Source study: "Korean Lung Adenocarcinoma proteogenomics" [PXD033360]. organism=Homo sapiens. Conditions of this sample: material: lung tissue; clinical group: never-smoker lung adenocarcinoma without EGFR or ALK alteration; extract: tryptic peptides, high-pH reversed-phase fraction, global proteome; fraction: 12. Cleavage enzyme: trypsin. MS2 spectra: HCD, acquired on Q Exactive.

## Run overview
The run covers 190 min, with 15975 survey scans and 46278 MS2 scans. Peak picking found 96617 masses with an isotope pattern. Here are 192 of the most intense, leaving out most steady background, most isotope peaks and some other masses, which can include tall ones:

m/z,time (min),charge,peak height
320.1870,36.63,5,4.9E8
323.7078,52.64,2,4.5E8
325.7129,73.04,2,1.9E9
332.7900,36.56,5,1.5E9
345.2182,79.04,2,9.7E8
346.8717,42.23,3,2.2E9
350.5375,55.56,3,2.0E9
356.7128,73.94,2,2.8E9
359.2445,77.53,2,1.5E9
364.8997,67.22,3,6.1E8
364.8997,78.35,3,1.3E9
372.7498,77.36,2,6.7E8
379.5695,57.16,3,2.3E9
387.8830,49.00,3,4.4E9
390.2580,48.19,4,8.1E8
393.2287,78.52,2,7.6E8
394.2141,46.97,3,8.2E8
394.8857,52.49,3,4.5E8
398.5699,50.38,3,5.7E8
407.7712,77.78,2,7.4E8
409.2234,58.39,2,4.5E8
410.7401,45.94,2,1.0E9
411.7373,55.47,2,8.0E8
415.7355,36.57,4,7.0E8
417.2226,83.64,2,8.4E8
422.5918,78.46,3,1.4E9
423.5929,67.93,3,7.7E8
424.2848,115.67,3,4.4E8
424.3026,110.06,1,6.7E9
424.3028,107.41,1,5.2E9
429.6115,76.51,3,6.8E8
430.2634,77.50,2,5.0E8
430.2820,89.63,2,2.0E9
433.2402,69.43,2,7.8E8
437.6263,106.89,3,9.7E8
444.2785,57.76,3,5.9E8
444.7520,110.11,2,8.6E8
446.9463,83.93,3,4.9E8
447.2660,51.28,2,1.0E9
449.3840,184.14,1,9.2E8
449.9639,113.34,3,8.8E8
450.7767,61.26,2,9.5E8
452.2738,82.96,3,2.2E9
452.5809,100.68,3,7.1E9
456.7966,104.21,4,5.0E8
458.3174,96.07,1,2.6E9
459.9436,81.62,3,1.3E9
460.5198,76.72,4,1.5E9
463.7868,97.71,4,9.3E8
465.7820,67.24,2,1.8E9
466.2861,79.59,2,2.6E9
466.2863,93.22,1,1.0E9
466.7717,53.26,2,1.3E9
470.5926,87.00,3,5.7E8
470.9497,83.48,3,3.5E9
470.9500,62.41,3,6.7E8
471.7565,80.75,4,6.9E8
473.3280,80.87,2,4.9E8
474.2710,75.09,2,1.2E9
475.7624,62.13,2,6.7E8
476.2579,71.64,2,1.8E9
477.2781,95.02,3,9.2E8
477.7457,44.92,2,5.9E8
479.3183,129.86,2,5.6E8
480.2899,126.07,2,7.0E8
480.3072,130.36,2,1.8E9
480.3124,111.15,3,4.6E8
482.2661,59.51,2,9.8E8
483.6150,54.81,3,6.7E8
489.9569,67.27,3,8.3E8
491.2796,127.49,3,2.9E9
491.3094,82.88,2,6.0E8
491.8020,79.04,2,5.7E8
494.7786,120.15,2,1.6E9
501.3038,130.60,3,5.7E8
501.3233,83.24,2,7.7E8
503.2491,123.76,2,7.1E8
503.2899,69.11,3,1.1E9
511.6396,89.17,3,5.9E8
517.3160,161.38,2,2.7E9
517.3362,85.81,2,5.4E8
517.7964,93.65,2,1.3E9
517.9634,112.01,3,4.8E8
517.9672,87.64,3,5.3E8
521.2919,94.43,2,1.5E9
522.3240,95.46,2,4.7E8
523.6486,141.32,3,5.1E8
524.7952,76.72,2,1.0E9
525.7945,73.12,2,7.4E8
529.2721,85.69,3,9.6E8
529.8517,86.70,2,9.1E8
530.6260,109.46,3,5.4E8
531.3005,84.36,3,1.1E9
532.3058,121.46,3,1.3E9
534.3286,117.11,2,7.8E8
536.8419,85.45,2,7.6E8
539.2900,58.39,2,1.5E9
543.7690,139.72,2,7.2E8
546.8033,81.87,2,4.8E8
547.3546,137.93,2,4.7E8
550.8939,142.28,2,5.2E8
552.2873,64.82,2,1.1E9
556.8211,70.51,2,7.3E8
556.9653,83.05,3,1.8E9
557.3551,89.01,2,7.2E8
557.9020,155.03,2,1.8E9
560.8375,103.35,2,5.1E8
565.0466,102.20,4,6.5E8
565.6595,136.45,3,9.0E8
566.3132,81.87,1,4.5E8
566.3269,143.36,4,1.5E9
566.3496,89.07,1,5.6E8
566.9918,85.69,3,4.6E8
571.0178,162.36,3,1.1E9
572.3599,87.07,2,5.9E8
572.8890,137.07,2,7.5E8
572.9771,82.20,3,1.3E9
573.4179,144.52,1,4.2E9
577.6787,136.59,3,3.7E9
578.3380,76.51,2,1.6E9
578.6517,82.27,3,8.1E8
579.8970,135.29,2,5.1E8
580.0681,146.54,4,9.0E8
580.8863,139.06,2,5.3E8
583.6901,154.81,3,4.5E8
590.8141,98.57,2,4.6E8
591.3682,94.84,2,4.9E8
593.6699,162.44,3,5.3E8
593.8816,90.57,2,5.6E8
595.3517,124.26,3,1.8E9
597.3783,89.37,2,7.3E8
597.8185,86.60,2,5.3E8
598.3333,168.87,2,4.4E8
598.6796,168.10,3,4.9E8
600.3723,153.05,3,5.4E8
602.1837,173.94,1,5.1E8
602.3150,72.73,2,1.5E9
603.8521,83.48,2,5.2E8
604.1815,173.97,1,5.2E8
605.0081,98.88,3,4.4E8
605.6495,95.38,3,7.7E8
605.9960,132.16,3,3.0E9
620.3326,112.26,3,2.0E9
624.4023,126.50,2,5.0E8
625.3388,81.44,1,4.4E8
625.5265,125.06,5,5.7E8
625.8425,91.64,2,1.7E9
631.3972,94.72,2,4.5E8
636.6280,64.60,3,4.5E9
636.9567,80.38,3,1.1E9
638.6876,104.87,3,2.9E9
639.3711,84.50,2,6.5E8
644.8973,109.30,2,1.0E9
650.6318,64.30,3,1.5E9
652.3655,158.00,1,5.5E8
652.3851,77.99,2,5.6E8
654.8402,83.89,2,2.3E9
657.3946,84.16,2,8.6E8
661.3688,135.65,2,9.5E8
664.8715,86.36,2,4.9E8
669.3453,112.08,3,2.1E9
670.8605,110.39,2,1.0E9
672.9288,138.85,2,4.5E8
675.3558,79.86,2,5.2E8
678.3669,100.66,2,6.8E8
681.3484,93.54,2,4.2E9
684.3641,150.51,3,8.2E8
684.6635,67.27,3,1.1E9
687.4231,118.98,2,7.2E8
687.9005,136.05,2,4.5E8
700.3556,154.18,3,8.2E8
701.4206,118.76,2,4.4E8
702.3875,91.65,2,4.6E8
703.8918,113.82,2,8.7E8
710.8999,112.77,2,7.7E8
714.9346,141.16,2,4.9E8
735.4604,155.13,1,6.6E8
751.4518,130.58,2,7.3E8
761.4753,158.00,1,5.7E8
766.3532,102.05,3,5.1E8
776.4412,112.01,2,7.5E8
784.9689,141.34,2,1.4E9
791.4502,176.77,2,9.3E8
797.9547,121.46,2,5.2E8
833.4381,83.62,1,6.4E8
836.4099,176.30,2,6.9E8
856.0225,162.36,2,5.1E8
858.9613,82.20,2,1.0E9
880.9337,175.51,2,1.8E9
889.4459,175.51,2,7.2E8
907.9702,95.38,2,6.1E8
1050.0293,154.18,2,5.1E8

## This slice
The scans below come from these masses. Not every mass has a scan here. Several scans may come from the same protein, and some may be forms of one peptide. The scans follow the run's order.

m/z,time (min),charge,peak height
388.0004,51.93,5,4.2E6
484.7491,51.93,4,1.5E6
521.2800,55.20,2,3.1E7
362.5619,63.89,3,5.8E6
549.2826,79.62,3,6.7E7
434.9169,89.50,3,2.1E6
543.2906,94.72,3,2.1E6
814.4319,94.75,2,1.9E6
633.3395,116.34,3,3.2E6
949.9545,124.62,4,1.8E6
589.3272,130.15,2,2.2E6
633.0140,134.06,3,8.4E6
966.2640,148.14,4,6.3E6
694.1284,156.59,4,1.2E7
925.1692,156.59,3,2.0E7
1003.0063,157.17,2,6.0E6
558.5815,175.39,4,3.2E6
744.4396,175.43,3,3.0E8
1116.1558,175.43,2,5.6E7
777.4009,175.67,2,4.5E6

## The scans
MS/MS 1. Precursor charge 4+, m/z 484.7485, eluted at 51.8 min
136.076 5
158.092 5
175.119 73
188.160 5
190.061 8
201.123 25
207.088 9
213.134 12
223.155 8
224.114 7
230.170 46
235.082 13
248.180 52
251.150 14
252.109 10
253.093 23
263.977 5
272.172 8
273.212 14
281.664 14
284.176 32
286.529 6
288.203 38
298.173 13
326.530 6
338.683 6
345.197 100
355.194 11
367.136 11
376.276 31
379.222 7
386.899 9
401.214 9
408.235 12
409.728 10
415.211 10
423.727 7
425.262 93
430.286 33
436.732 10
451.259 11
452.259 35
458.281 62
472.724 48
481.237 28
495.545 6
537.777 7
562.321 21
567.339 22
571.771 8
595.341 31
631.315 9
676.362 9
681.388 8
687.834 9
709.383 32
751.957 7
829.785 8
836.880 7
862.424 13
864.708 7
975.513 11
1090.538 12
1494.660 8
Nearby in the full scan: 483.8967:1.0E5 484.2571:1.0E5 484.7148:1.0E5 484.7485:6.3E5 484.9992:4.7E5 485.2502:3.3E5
Best candidate: (tmt)-DLHNHDLGENHHLR
Est. probability: 99%
Ions assigned: 158.09 = y1-NH3, 175.12 = y1, 213.13 = y3 2+, 223.16 = int(LH-CO), 224.11 = int(HN-CO), 230.17 = tag ion, 251.15 = int(LH), 252.11 = int(HN), 253.09 = int(HD), 281.66 = y4 2+, 288.20 = y2, 298.17 = b3 2+, 338.68 = y5 2+, 345.20 = b1, 355.19 = b4 2+, 367.14 = int(NHD), 408.24 = y3-NH3, 415.21 = b5-NH3 2+, 423.73 = b5 2+, 425.26 = y3, 430.29 = a2, 458.28 = b2, 472.72 = b6-NH3 2+, 481.24 = b6 2+, 537.78 = b7 2+, 562.32 = y4, 567.34 = a3, 595.34 = b3, 676.36 = y5, 681.39 = a4, 687.83 = b10 2+, 709.38 = b4, 862.42 = y7, 975.51 = y8, 1090.54 = y9

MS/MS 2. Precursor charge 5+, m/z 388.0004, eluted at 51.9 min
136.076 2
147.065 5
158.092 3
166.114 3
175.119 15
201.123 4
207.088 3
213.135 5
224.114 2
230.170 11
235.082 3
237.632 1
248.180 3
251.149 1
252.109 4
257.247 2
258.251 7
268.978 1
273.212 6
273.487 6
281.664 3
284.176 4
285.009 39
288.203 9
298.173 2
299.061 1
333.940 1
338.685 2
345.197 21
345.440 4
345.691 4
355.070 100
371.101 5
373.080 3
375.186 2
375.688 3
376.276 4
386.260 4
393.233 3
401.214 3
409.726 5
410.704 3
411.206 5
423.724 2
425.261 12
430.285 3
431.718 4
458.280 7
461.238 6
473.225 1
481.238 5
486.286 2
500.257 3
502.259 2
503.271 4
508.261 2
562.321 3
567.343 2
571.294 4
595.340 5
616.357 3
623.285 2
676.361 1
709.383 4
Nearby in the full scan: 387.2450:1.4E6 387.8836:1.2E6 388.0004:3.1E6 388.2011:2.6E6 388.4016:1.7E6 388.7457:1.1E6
The same neutral mass as scan 1, at another charge and at about the same time. Shared peaks include scan 1's y1, y2, y3, y3 2+, y4, y4 2+, y5 and y5 2+.
Best candidate: (tmt)-DLHNHDLGENHHLR
Est. probability: 99%
Ions assigned: 158.09 = y1-NH3, 175.12 = y1, 213.14 = y3 2+, 230.17 = tag ion, 281.66 = y4 2+, 288.20 = y2, 298.17 = b3 2+, 338.69 = y5 2+, 345.20 = b1, 423.72 = b5 2+, 425.26 = y3, 430.29 = a2, 431.72 = y7 2+, 458.28 = b2, 481.24 = b6 2+, 562.32 = y4, 567.34 = a3, 595.34 = b3, 676.36 = y5, 709.38 = b4

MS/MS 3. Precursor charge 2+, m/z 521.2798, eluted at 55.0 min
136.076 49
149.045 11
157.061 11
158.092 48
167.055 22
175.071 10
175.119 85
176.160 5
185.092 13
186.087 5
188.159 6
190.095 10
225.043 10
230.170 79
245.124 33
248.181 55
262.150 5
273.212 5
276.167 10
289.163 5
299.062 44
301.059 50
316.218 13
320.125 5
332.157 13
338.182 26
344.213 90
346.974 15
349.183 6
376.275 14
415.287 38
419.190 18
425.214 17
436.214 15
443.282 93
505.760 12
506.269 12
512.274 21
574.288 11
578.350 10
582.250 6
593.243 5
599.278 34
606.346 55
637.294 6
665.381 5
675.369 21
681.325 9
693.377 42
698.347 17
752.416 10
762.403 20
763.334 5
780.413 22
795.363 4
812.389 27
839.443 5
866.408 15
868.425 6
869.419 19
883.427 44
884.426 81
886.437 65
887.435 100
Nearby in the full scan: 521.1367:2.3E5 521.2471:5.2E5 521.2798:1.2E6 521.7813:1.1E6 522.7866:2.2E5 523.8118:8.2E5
Best candidate: (tmt)-NVYSSSR
Est. probability: 99%
Ions assigned: 136.08 = imm. Y, 157.06 = int(SS-H2O), 158.09 = y1-NH3, 175.07 = int(SS), 175.12 = y1, 230.17 = tag ion, 245.12 = y2-NH3, 262.15 = y2, 316.22 = a1, 332.16 = y3-NH3, 344.21 = b1, 349.18 = y3, 415.29 = a2, 419.19 = y4-NH3, 436.21 = y4, 443.28 = b2, 512.27 = prec-H2O 2+, 578.35 = a3, 582.25 = y5-NH3, 599.28 = y5, 606.35 = b3, 665.38 = a4, 675.37 = b4-H2O, 681.33 = y6-NH3, 693.38 = b4, 698.35 = y6, 752.42 = a5, 762.40 = b5-H2O, 780.41 = b5

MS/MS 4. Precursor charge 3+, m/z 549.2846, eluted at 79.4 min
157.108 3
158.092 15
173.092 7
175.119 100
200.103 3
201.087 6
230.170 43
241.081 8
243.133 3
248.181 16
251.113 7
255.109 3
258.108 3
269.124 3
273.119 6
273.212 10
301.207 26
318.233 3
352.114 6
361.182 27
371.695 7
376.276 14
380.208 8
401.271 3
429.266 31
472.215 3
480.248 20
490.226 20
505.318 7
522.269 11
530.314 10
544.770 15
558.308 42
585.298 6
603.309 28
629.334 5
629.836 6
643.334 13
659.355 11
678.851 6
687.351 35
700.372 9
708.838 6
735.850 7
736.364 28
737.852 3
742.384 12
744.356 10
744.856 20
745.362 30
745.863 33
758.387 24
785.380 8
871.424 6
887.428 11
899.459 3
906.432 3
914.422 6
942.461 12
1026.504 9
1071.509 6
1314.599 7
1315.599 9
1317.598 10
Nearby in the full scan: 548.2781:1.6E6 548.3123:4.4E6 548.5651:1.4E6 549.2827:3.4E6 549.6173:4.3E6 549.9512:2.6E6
Best candidate: (tmt)-AQEEAERLEADR
Est. probability: 99%
Ions assigned: 157.11 = y1-H2O, 158.09 = y1-NH3, 173.09 = int(EA-CO), 175.12 = y1, 201.09 = int(EA), 230.17 = tag ion, 243.13 = int(LE), 258.11 = int(QE), 273.12 = y2-NH3, 273.21 = a1, 301.21 = b1, 361.18 = y3, 371.70 = y6-NH3 2+, 380.21 = y6 2+, 401.27 = a2, 429.27 = b2, 472.22 = y4-H2O, 480.25 = y8 2+, 490.23 = y4, 522.27 = b7 2+, 530.31 = a3, 544.77 = y9 2+, 558.31 = b3, 585.30 = y5-H2O, 603.31 = y5, 643.33 = b9 2+, 659.36 = a4, 678.85 = b10 2+, 687.35 = b4, 736.36 = b11 2+, 742.38 = y6-NH3, 758.39 = b5, 871.42 = y7-NH3, 887.43 = b6, 942.46 = y8-NH3, 1026.50 = b7-NH3, 1071.51 = y9-NH3

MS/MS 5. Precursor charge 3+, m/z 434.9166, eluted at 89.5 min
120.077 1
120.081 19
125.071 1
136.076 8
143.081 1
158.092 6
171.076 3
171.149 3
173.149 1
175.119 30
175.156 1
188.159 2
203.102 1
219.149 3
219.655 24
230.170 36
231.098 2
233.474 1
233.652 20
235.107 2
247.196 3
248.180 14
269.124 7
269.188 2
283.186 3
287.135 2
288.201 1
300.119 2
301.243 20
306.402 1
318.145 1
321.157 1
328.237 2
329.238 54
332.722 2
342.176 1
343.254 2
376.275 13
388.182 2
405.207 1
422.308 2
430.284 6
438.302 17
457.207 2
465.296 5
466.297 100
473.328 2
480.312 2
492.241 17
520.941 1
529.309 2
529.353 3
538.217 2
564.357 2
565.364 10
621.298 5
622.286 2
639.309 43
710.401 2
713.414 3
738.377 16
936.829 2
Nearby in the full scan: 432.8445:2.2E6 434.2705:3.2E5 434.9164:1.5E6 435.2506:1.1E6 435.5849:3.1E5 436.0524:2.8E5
Best candidate: (tmt)-VHVVFSTER
Est. probability: 99%
Ions assigned: 120.08 = imm. F, 158.09 = y1-NH3, 175.12 = y1, 203.10 = int(TE-CO), 230.17 = tag ion, 231.10 = int(TE), 233.65 = b2 2+, 235.11 = int(FS), 283.19 = b3 2+, 287.14 = y2-NH3, 301.24 = a1, 329.24 = b1, 332.72 = b4 2+, 388.18 = y3-NH3, 405.21 = y3, 438.30 = a2, 466.30 = b2, 492.24 = y4, 565.36 = b3, 621.30 = y5-H2O, 622.29 = y5-NH3, 639.31 = y5, 738.38 = y6

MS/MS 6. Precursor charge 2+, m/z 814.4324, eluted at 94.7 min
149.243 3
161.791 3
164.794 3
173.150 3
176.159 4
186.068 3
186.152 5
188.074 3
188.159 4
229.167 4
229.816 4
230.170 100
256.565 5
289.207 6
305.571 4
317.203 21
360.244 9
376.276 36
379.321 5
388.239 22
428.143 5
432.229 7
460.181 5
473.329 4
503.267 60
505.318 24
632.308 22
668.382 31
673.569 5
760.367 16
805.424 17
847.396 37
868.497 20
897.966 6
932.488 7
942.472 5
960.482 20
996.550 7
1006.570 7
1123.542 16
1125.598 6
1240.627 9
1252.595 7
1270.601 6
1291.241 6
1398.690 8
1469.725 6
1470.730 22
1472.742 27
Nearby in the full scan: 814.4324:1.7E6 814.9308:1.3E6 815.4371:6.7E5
Best candidate: (tmt)-SADEQSIYEK(tmt)
Est. probability: 99%
Ions assigned: 230.17 = tag ion, 289.21 = a1, 317.20 = b1, 360.24 = a2, 376.28 = y1, 388.24 = b2, 503.27 = b3, 505.32 = y2, 632.31 = b4, 668.38 = y3, 760.37 = b5, 805.42 = prec-H2O 2+, 847.40 = b6, 868.50 = y5, 932.49 = a7, 942.47 = b7-H2O, 960.48 = b7, 996.55 = y6, 1123.54 = b8, 1125.60 = y7, 1240.63 = y8, 1252.60 = b9

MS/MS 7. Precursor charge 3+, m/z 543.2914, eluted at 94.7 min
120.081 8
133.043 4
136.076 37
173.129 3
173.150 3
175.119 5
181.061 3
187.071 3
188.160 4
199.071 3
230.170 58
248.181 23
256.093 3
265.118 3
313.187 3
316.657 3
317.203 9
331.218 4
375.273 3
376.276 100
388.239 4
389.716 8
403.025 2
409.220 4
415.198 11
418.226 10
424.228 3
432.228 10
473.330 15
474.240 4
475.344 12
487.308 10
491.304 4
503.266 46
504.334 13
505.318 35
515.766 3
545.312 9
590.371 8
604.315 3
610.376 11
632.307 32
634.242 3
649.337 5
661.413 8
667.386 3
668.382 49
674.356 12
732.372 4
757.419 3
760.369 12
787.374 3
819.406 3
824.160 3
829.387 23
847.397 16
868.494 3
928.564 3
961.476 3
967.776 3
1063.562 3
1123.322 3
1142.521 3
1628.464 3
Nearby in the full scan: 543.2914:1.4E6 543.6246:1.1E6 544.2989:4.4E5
The same neutral mass as scan 6, in a different charge state and at about the same time. Shared peaks include that scan's b3, b4, b5, b6, y1, y2, y3 and y5.
Best candidate: (tmt)-SADEQSIYEK(tmt)
Est. probability: 99%
Ions assigned: 136.08 = imm. Y, 187.07 = int(AD), 230.17 = tag ion, 317.20 = b1, 376.28 = y1, 388.24 = b2, 487.31 = y2-H2O, 503.27 = b3, 505.32 = y2, 604.32 = a4, 632.31 = b4, 668.38 = y3, 732.37 = a5, 760.37 = b5, 819.41 = a6, 829.39 = b6-H2O, 847.40 = b6, 868.49 = y5

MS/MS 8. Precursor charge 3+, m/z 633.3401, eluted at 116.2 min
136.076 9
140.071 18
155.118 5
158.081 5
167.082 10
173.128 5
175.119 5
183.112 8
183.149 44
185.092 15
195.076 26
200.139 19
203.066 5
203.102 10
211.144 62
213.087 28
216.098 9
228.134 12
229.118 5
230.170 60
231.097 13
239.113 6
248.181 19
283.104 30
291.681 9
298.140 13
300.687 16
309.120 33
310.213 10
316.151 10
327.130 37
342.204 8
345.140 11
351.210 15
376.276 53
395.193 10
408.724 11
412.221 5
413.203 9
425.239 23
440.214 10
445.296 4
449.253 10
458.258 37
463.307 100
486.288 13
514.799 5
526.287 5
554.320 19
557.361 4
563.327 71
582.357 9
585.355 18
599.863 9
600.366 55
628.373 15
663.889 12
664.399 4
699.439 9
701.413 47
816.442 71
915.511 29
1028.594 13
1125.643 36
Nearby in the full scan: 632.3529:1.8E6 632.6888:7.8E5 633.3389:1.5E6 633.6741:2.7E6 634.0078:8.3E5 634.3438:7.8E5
Best candidate: unidentified

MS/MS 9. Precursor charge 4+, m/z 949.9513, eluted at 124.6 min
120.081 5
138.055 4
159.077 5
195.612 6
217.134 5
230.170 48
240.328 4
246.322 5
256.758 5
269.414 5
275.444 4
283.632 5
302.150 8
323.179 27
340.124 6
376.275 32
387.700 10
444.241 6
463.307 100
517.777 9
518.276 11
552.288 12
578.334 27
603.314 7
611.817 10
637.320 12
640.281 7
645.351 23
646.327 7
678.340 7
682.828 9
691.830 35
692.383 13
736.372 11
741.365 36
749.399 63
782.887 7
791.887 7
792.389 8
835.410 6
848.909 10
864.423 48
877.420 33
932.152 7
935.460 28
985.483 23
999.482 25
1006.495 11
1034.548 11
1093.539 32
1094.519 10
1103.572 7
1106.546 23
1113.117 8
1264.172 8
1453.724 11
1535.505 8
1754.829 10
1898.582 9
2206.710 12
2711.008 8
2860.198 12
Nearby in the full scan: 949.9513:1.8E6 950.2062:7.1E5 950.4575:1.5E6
Best candidate: (tmt)-RGSDELFSTC(cam)VTNGPFIM(ox)SSNSASAAN(deam)GNDSK(tmt)
Est. probability: 98%
Ions assigned: 120.08 = imm. F, 159.08 = int(SA), 230.17 = tag ion, 302.15 = int(GPF), 323.18 = b4 2+, 376.28 = y1, 387.70 = b5 2+, 444.24 = b6 2+, 463.31 = y2, 517.78 = b7 2+, 518.28 = b7 2+ isotope, 552.29 = b8-H2O 2+, 578.33 = y3, 611.82 = b9 2+, 645.35 = b4, 682.83 = b10-H2O 2+, 691.83 = b10 2+, 692.38 = y4, 741.37 = b11 2+, 749.40 = y5, 782.89 = b12-H2O 2+, 791.89 = b12 2+, 792.39 = b12 2+ isotope, 848.91 = b13 2+, 864.42 = y6, 877.42 = b14 2+, 935.46 = y7, 999.48 = b16 2+, 1006.50 = y8, 1034.55 = b7, 1093.54 = y9, 1103.57 = b8-H2O

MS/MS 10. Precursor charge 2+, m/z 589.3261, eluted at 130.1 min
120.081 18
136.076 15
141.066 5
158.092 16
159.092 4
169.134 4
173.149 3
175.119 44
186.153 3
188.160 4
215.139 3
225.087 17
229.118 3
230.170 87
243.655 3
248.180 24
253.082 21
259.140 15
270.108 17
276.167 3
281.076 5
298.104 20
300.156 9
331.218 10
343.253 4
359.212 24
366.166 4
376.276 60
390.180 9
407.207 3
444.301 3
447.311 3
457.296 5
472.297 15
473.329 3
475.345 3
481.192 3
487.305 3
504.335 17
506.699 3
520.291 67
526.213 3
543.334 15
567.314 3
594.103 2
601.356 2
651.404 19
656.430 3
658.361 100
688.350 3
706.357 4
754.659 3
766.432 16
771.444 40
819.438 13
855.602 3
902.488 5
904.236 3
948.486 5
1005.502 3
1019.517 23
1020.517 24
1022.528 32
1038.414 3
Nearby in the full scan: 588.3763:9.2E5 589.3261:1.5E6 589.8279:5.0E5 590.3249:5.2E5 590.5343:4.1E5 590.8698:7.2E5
Best candidate: (tmt)-ELADLMTR
Est. probability: 99%
Ions assigned: 158.09 = y1-NH3, 175.12 = y1, 229.12 = int(DL), 230.17 = tag ion, 259.14 = y2-NH3, 276.17 = y2, 300.16 = int(LAD), 331.22 = a1, 359.21 = b1, 390.18 = y3-NH3, 407.21 = y3, 444.30 = a2, 472.30 = b2, 520.29 = y4, 543.33 = b3, 658.36 = b4, 688.35 = y6-H2O, 706.36 = y6, 771.44 = b5, 819.44 = y7, 902.49 = b6

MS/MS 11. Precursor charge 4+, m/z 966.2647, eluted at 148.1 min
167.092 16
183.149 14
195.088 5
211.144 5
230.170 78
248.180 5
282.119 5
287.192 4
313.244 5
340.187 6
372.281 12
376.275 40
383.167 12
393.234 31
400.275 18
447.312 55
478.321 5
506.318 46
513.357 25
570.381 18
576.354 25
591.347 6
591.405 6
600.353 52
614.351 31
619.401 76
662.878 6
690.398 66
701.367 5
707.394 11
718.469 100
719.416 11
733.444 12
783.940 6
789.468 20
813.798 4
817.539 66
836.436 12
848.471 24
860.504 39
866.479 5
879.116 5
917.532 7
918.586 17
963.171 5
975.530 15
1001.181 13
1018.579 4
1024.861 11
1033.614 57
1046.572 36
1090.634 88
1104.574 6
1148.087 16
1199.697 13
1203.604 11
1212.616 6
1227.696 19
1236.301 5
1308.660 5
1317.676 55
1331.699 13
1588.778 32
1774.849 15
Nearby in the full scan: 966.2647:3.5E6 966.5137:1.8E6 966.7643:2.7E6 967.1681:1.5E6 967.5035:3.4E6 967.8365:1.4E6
Best candidate: no reliable match

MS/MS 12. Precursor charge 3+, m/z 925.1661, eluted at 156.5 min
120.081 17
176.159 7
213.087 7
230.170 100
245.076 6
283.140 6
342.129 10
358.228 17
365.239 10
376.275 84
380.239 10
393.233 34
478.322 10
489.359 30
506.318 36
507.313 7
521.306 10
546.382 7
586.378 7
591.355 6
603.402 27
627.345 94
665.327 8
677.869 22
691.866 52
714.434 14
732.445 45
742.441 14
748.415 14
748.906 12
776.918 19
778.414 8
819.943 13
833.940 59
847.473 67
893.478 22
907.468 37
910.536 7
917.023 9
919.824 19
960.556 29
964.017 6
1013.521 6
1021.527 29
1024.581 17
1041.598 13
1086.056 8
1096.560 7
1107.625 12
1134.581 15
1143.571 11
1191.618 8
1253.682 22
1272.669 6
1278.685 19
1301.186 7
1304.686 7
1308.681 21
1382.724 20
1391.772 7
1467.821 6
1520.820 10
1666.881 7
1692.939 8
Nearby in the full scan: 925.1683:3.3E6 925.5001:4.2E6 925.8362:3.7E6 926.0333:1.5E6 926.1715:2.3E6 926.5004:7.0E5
Best candidate: (tmt)-YLPRPANPDEIGNFIDENLK(tmt)
Est. probability: 99%
Ions assigned: 120.08 = imm. F, 213.09 = int(PD), 230.17 = tag ion, 245.08 = int(DE), 283.14 = int(PAN), 342.13 = int(PDE), 365.24 = a1, 376.28 = y1, 380.24 = b4 2+, 393.23 = b1, 478.32 = a2, 489.36 = y2, 506.32 = b2, 521.31 = b7 2+, 586.38 = y3-NH3, 603.40 = y3, 627.35 = b9 2+, 691.87 = b10 2+, 714.43 = y4-H2O, 732.45 = y4, 742.44 = b4-NH3, 748.42 = b11 2+, 776.92 = b12 2+, 833.94 = b13 2+, 847.47 = y5, 907.47 = b14 2+, 910.54 = b6-NH3, 960.56 = y6, 964.02 = b15 2+, 1021.53 = b16 2+, 1024.58 = b7-NH3, 1041.60 = b7, 1086.06 = b17 2+, 1107.63 = y7, 1253.68 = b9, 1278.69 = y9, 1382.72 = b10, 1391.77 = y10, 1520.82 = y11, 1666.88 = b13
Another precursor seems to contribute: (tmt)-QFC(cam)LELNGLAVK(tmt) [z=2] - 546.38 = y3, 665.33 = b3, 778.41 = b4, 1134.58 = b7, 1304.69 = b9

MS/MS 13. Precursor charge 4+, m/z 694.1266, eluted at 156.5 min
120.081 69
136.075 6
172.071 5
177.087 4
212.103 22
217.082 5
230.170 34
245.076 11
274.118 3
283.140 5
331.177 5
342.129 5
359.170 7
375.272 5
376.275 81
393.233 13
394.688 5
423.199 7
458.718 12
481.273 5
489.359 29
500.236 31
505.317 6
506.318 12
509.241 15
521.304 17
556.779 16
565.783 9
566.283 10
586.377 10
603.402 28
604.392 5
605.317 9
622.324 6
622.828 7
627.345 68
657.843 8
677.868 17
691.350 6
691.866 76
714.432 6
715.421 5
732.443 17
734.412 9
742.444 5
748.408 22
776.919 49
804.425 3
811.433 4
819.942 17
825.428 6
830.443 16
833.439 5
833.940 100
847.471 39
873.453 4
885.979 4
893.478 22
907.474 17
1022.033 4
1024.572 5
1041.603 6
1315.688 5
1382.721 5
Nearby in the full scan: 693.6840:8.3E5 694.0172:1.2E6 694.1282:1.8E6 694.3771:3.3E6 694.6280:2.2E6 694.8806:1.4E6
The same neutral mass as scan 12, in a different charge state and at about the same time. The peaks in common include scan 12's b12 2+, b13 2+, b14 2+, y1, y2, y3, y4 and y5.
Best candidate: (tmt)-YLPRPANPDEIGNFIDENLK(tmt)
Est. probability: 99%
Ions assigned: 120.08 = imm. F, 136.08 = imm. Y, 172.07 = int(GN), 212.10 = int(NP), 217.08 = int(DE-CO), 230.17 = tag ion, 245.08 = int(DE), 283.14 = int(PAN), 342.13 = int(PDE), 376.28 = y1, 393.23 = b1, 489.36 = y2, 506.32 = b2, 521.30 = b7 2+, 586.38 = y3-NH3, 603.40 = y3, 627.35 = b9 2+, 691.87 = b10 2+, 714.43 = y4-H2O, 715.42 = y4-NH3, 732.44 = y4, 742.44 = b4-NH3, 748.41 = b11 2+, 776.92 = b12 2+, 825.43 = b13-NH3 2+, 830.44 = y5-NH3, 833.94 = b13 2+, 847.47 = y5, 907.47 = b14 2+, 1024.57 = b7-NH3, 1041.60 = b7, 1382.72 = b10

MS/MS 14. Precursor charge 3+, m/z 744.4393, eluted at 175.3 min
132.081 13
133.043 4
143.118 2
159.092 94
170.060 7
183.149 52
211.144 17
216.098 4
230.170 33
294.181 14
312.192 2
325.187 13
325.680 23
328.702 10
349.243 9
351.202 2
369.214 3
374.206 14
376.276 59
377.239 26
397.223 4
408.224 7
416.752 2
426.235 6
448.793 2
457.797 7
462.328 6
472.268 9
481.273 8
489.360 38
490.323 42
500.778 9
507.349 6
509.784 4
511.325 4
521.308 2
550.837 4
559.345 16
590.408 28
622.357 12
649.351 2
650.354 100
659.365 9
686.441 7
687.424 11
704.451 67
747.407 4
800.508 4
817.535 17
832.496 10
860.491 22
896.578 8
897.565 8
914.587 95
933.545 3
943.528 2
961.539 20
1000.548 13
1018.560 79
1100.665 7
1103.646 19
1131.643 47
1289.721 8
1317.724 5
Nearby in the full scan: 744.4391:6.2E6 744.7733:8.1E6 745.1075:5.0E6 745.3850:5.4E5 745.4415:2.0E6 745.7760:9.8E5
Best candidate: (tmt)-FIC(cam)PLTGLWPINTLK(tmt)
Est. probability: 99%
Ions assigned: 133.04 = imm. C(cam), 159.09 = imm. W, 183.15 = int(PL-CO), 211.14 = int(PL), 216.10 = int(NT), 230.17 = tag ion, 294.18 = int(PLT-H2O), 312.19 = int(PLT), 325.19 = int(PIN), 349.24 = a1, 369.21 = int(PLTG), 376.28 = y1, 377.24 = b1, 397.22 = int(LWP), 426.24 = int(PINT), 448.79 = y6-H2O 2+, 457.80 = y6 2+, 462.33 = a2, 489.36 = y2, 490.32 = b2, 550.84 = y7 2+, 590.41 = y3, 622.36 = a3, 650.35 = b3, 686.44 = y4-H2O, 687.42 = y4-NH3, 704.45 = y4, 747.41 = b4, 800.51 = y5-NH3, 817.54 = y5, 832.50 = a5, 860.49 = b5, 896.58 = y6-H2O, 897.57 = y6-NH3, 914.59 = y6, 933.55 = a6, 943.53 = b6-H2O, 961.54 = b6, 1000.55 = b7-H2O, 1018.56 = b7, 1100.67 = y7, 1103.65 = a8, 1131.64 = b8, 1289.72 = a9, 1317.72 = b9

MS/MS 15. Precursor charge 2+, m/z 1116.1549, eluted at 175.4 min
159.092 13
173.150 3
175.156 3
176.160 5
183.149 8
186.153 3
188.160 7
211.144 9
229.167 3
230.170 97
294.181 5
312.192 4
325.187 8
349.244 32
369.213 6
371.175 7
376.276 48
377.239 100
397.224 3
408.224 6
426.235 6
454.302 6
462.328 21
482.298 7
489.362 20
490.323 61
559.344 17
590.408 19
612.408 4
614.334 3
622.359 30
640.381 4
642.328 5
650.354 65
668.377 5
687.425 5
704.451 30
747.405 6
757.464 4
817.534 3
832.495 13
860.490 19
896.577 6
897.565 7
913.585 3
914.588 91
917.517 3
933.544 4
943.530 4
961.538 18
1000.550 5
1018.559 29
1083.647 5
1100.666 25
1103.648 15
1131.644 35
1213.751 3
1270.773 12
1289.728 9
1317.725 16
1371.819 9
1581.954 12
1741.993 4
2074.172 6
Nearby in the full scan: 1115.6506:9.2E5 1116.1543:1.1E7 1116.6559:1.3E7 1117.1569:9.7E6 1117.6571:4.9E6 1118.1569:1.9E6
The same neutral mass as scan 14, at another charge and at about the same time. Shared peaks include that scan's b9, y1, y2, y3, y4, y5, y6 and y7.
Best candidate: (tmt)-FIC(cam)PLTGLWPINTLK(tmt)
Est. probability: 99%
Ions assigned: 159.09 = imm. W, 183.15 = int(PL-CO), 211.14 = int(PL), 230.17 = tag ion, 294.18 = int(PLT-H2O), 312.19 = int(PLT), 325.19 = int(PIN), 349.24 = a1, 369.21 = int(PLTG), 371.18 = int(IC(cam)P), 376.28 = y1, 377.24 = b1, 397.22 = int(LWP), 426.24 = int(PINT), 462.33 = a2, 482.30 = int(PLTGL), 489.36 = y2, 490.32 = b2, 590.41 = y3, 622.36 = a3, 650.35 = b3, 668.38 = int(PLTGLW), 687.43 = y4-NH3, 704.45 = y4, 747.41 = b4, 817.53 = y5, 832.50 = a5, 860.49 = b5, 896.58 = y6-H2O, 897.57 = y6-NH3, 914.59 = y6, 933.54 = a6, 943.53 = b6-H2O, 961.54 = b6, 1000.55 = b7-H2O, 1018.56 = b7, 1083.65 = y7-NH3, 1100.67 = y7, 1103.65 = a8, 1131.64 = b8, 1213.75 = y8, 1270.77 = y9, 1289.73 = a9, 1317.73 = b9, 1371.82 = y10, 1581.95 = y12, 1741.99 = y13

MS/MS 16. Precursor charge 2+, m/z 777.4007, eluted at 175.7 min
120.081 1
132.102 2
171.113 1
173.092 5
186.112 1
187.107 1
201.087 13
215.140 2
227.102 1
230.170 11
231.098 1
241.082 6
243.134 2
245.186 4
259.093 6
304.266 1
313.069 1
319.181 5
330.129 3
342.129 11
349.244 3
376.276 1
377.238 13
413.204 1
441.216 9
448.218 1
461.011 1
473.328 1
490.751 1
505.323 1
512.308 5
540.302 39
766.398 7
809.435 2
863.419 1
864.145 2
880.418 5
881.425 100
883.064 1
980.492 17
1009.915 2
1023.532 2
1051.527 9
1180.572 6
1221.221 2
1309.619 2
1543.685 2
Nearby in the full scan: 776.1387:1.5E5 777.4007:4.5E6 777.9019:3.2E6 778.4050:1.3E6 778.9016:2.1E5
Best candidate: (tmt)-FYPEDVAEELI
Est. probability: 99%
Ions assigned: 120.08 = imm. F, 132.10 = y1, 171.11 = int(VA), 173.09 = int(AE-CO), 201.09 = int(AE), 215.14 = int(EL-CO), 227.10 = int(PE), 230.17 = tag ion, 231.10 = int(EE-CO), 241.08 = int(EE-H2O), 243.13 = int(EL), 245.19 = y2, 259.09 = int(EE), 330.13 = int(AEE), 342.13 = int(PED), 349.24 = a1, 377.24 = b1, 512.31 = a2, 540.30 = b2, 766.40 = b4, 863.42 = b5-H2O, 881.43 = b5, 980.49 = b6, 1023.53 = a7, 1051.53 = b7, 1180.57 = b8, 1309.62 = b9

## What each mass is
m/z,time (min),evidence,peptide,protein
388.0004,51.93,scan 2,(tmt)-DLHNHDLGENHHLR,PTBP1
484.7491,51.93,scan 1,(tmt)-DLHNHDLGENHHLR,PTBP1
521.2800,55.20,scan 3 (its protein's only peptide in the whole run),(tmt)-NVYSSSR,SRSF10 (rests on one peptide)
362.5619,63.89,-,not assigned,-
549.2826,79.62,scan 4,(tmt)-AQEEAERLEADR,EZR
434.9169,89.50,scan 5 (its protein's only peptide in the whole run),(tmt)-VHVVFSTER,RARRES1 (rests on one peptide)
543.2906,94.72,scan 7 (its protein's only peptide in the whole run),(tmt)-SADEQSIYEK(tmt),SMARCAD1 (rests on one peptide)
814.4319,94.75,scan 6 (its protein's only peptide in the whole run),(tmt)-SADEQSIYEK(tmt),SMARCAD1 (rests on one peptide)
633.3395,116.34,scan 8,not assigned,-
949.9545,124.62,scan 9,(tmt)-RGSDELFSTC(cam)VTNGPFIM(ox)SSNSASAAN(deam)GNDSK(tmt),PTBP1
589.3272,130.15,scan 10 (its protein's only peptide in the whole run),(tmt)-ELADLMTR,JAK1 (rests on one peptide)
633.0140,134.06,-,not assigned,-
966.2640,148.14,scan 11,not assigned,-
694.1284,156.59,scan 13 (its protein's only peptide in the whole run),(tmt)-YLPRPANPDEIGNFIDENLK(tmt),CDH1 (rests on one peptide)
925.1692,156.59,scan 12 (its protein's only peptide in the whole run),(tmt)-YLPRPANPDEIGNFIDENLK(tmt),CDH1 (rests on one peptide)
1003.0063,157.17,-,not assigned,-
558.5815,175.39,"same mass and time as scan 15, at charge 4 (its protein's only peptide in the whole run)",(tmt)-FIC(cam)PLTGLWPINTLK(tmt),APOH (rests on one peptide)
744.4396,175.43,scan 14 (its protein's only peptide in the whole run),(tmt)-FIC(cam)PLTGLWPINTLK(tmt),APOH (rests on one peptide)
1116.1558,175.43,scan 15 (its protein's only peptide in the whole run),(tmt)-FIC(cam)PLTGLWPINTLK(tmt),APOH (rests on one peptide)
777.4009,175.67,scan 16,(tmt)-FYPEDVAEELI,EZR

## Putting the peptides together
- Scans 1, 2 and 9: 2 peptides of Polypyrimidine tract-binding protein 1 (PTBP1, P26599). These scans cover residues 14-45 and 536-549 of its 557 residues.
- Scans 4 and 16: 2 peptides of Ezrin (EZR, P15311). These scans cover residues 84-94 and 382-393 of its 586 residues.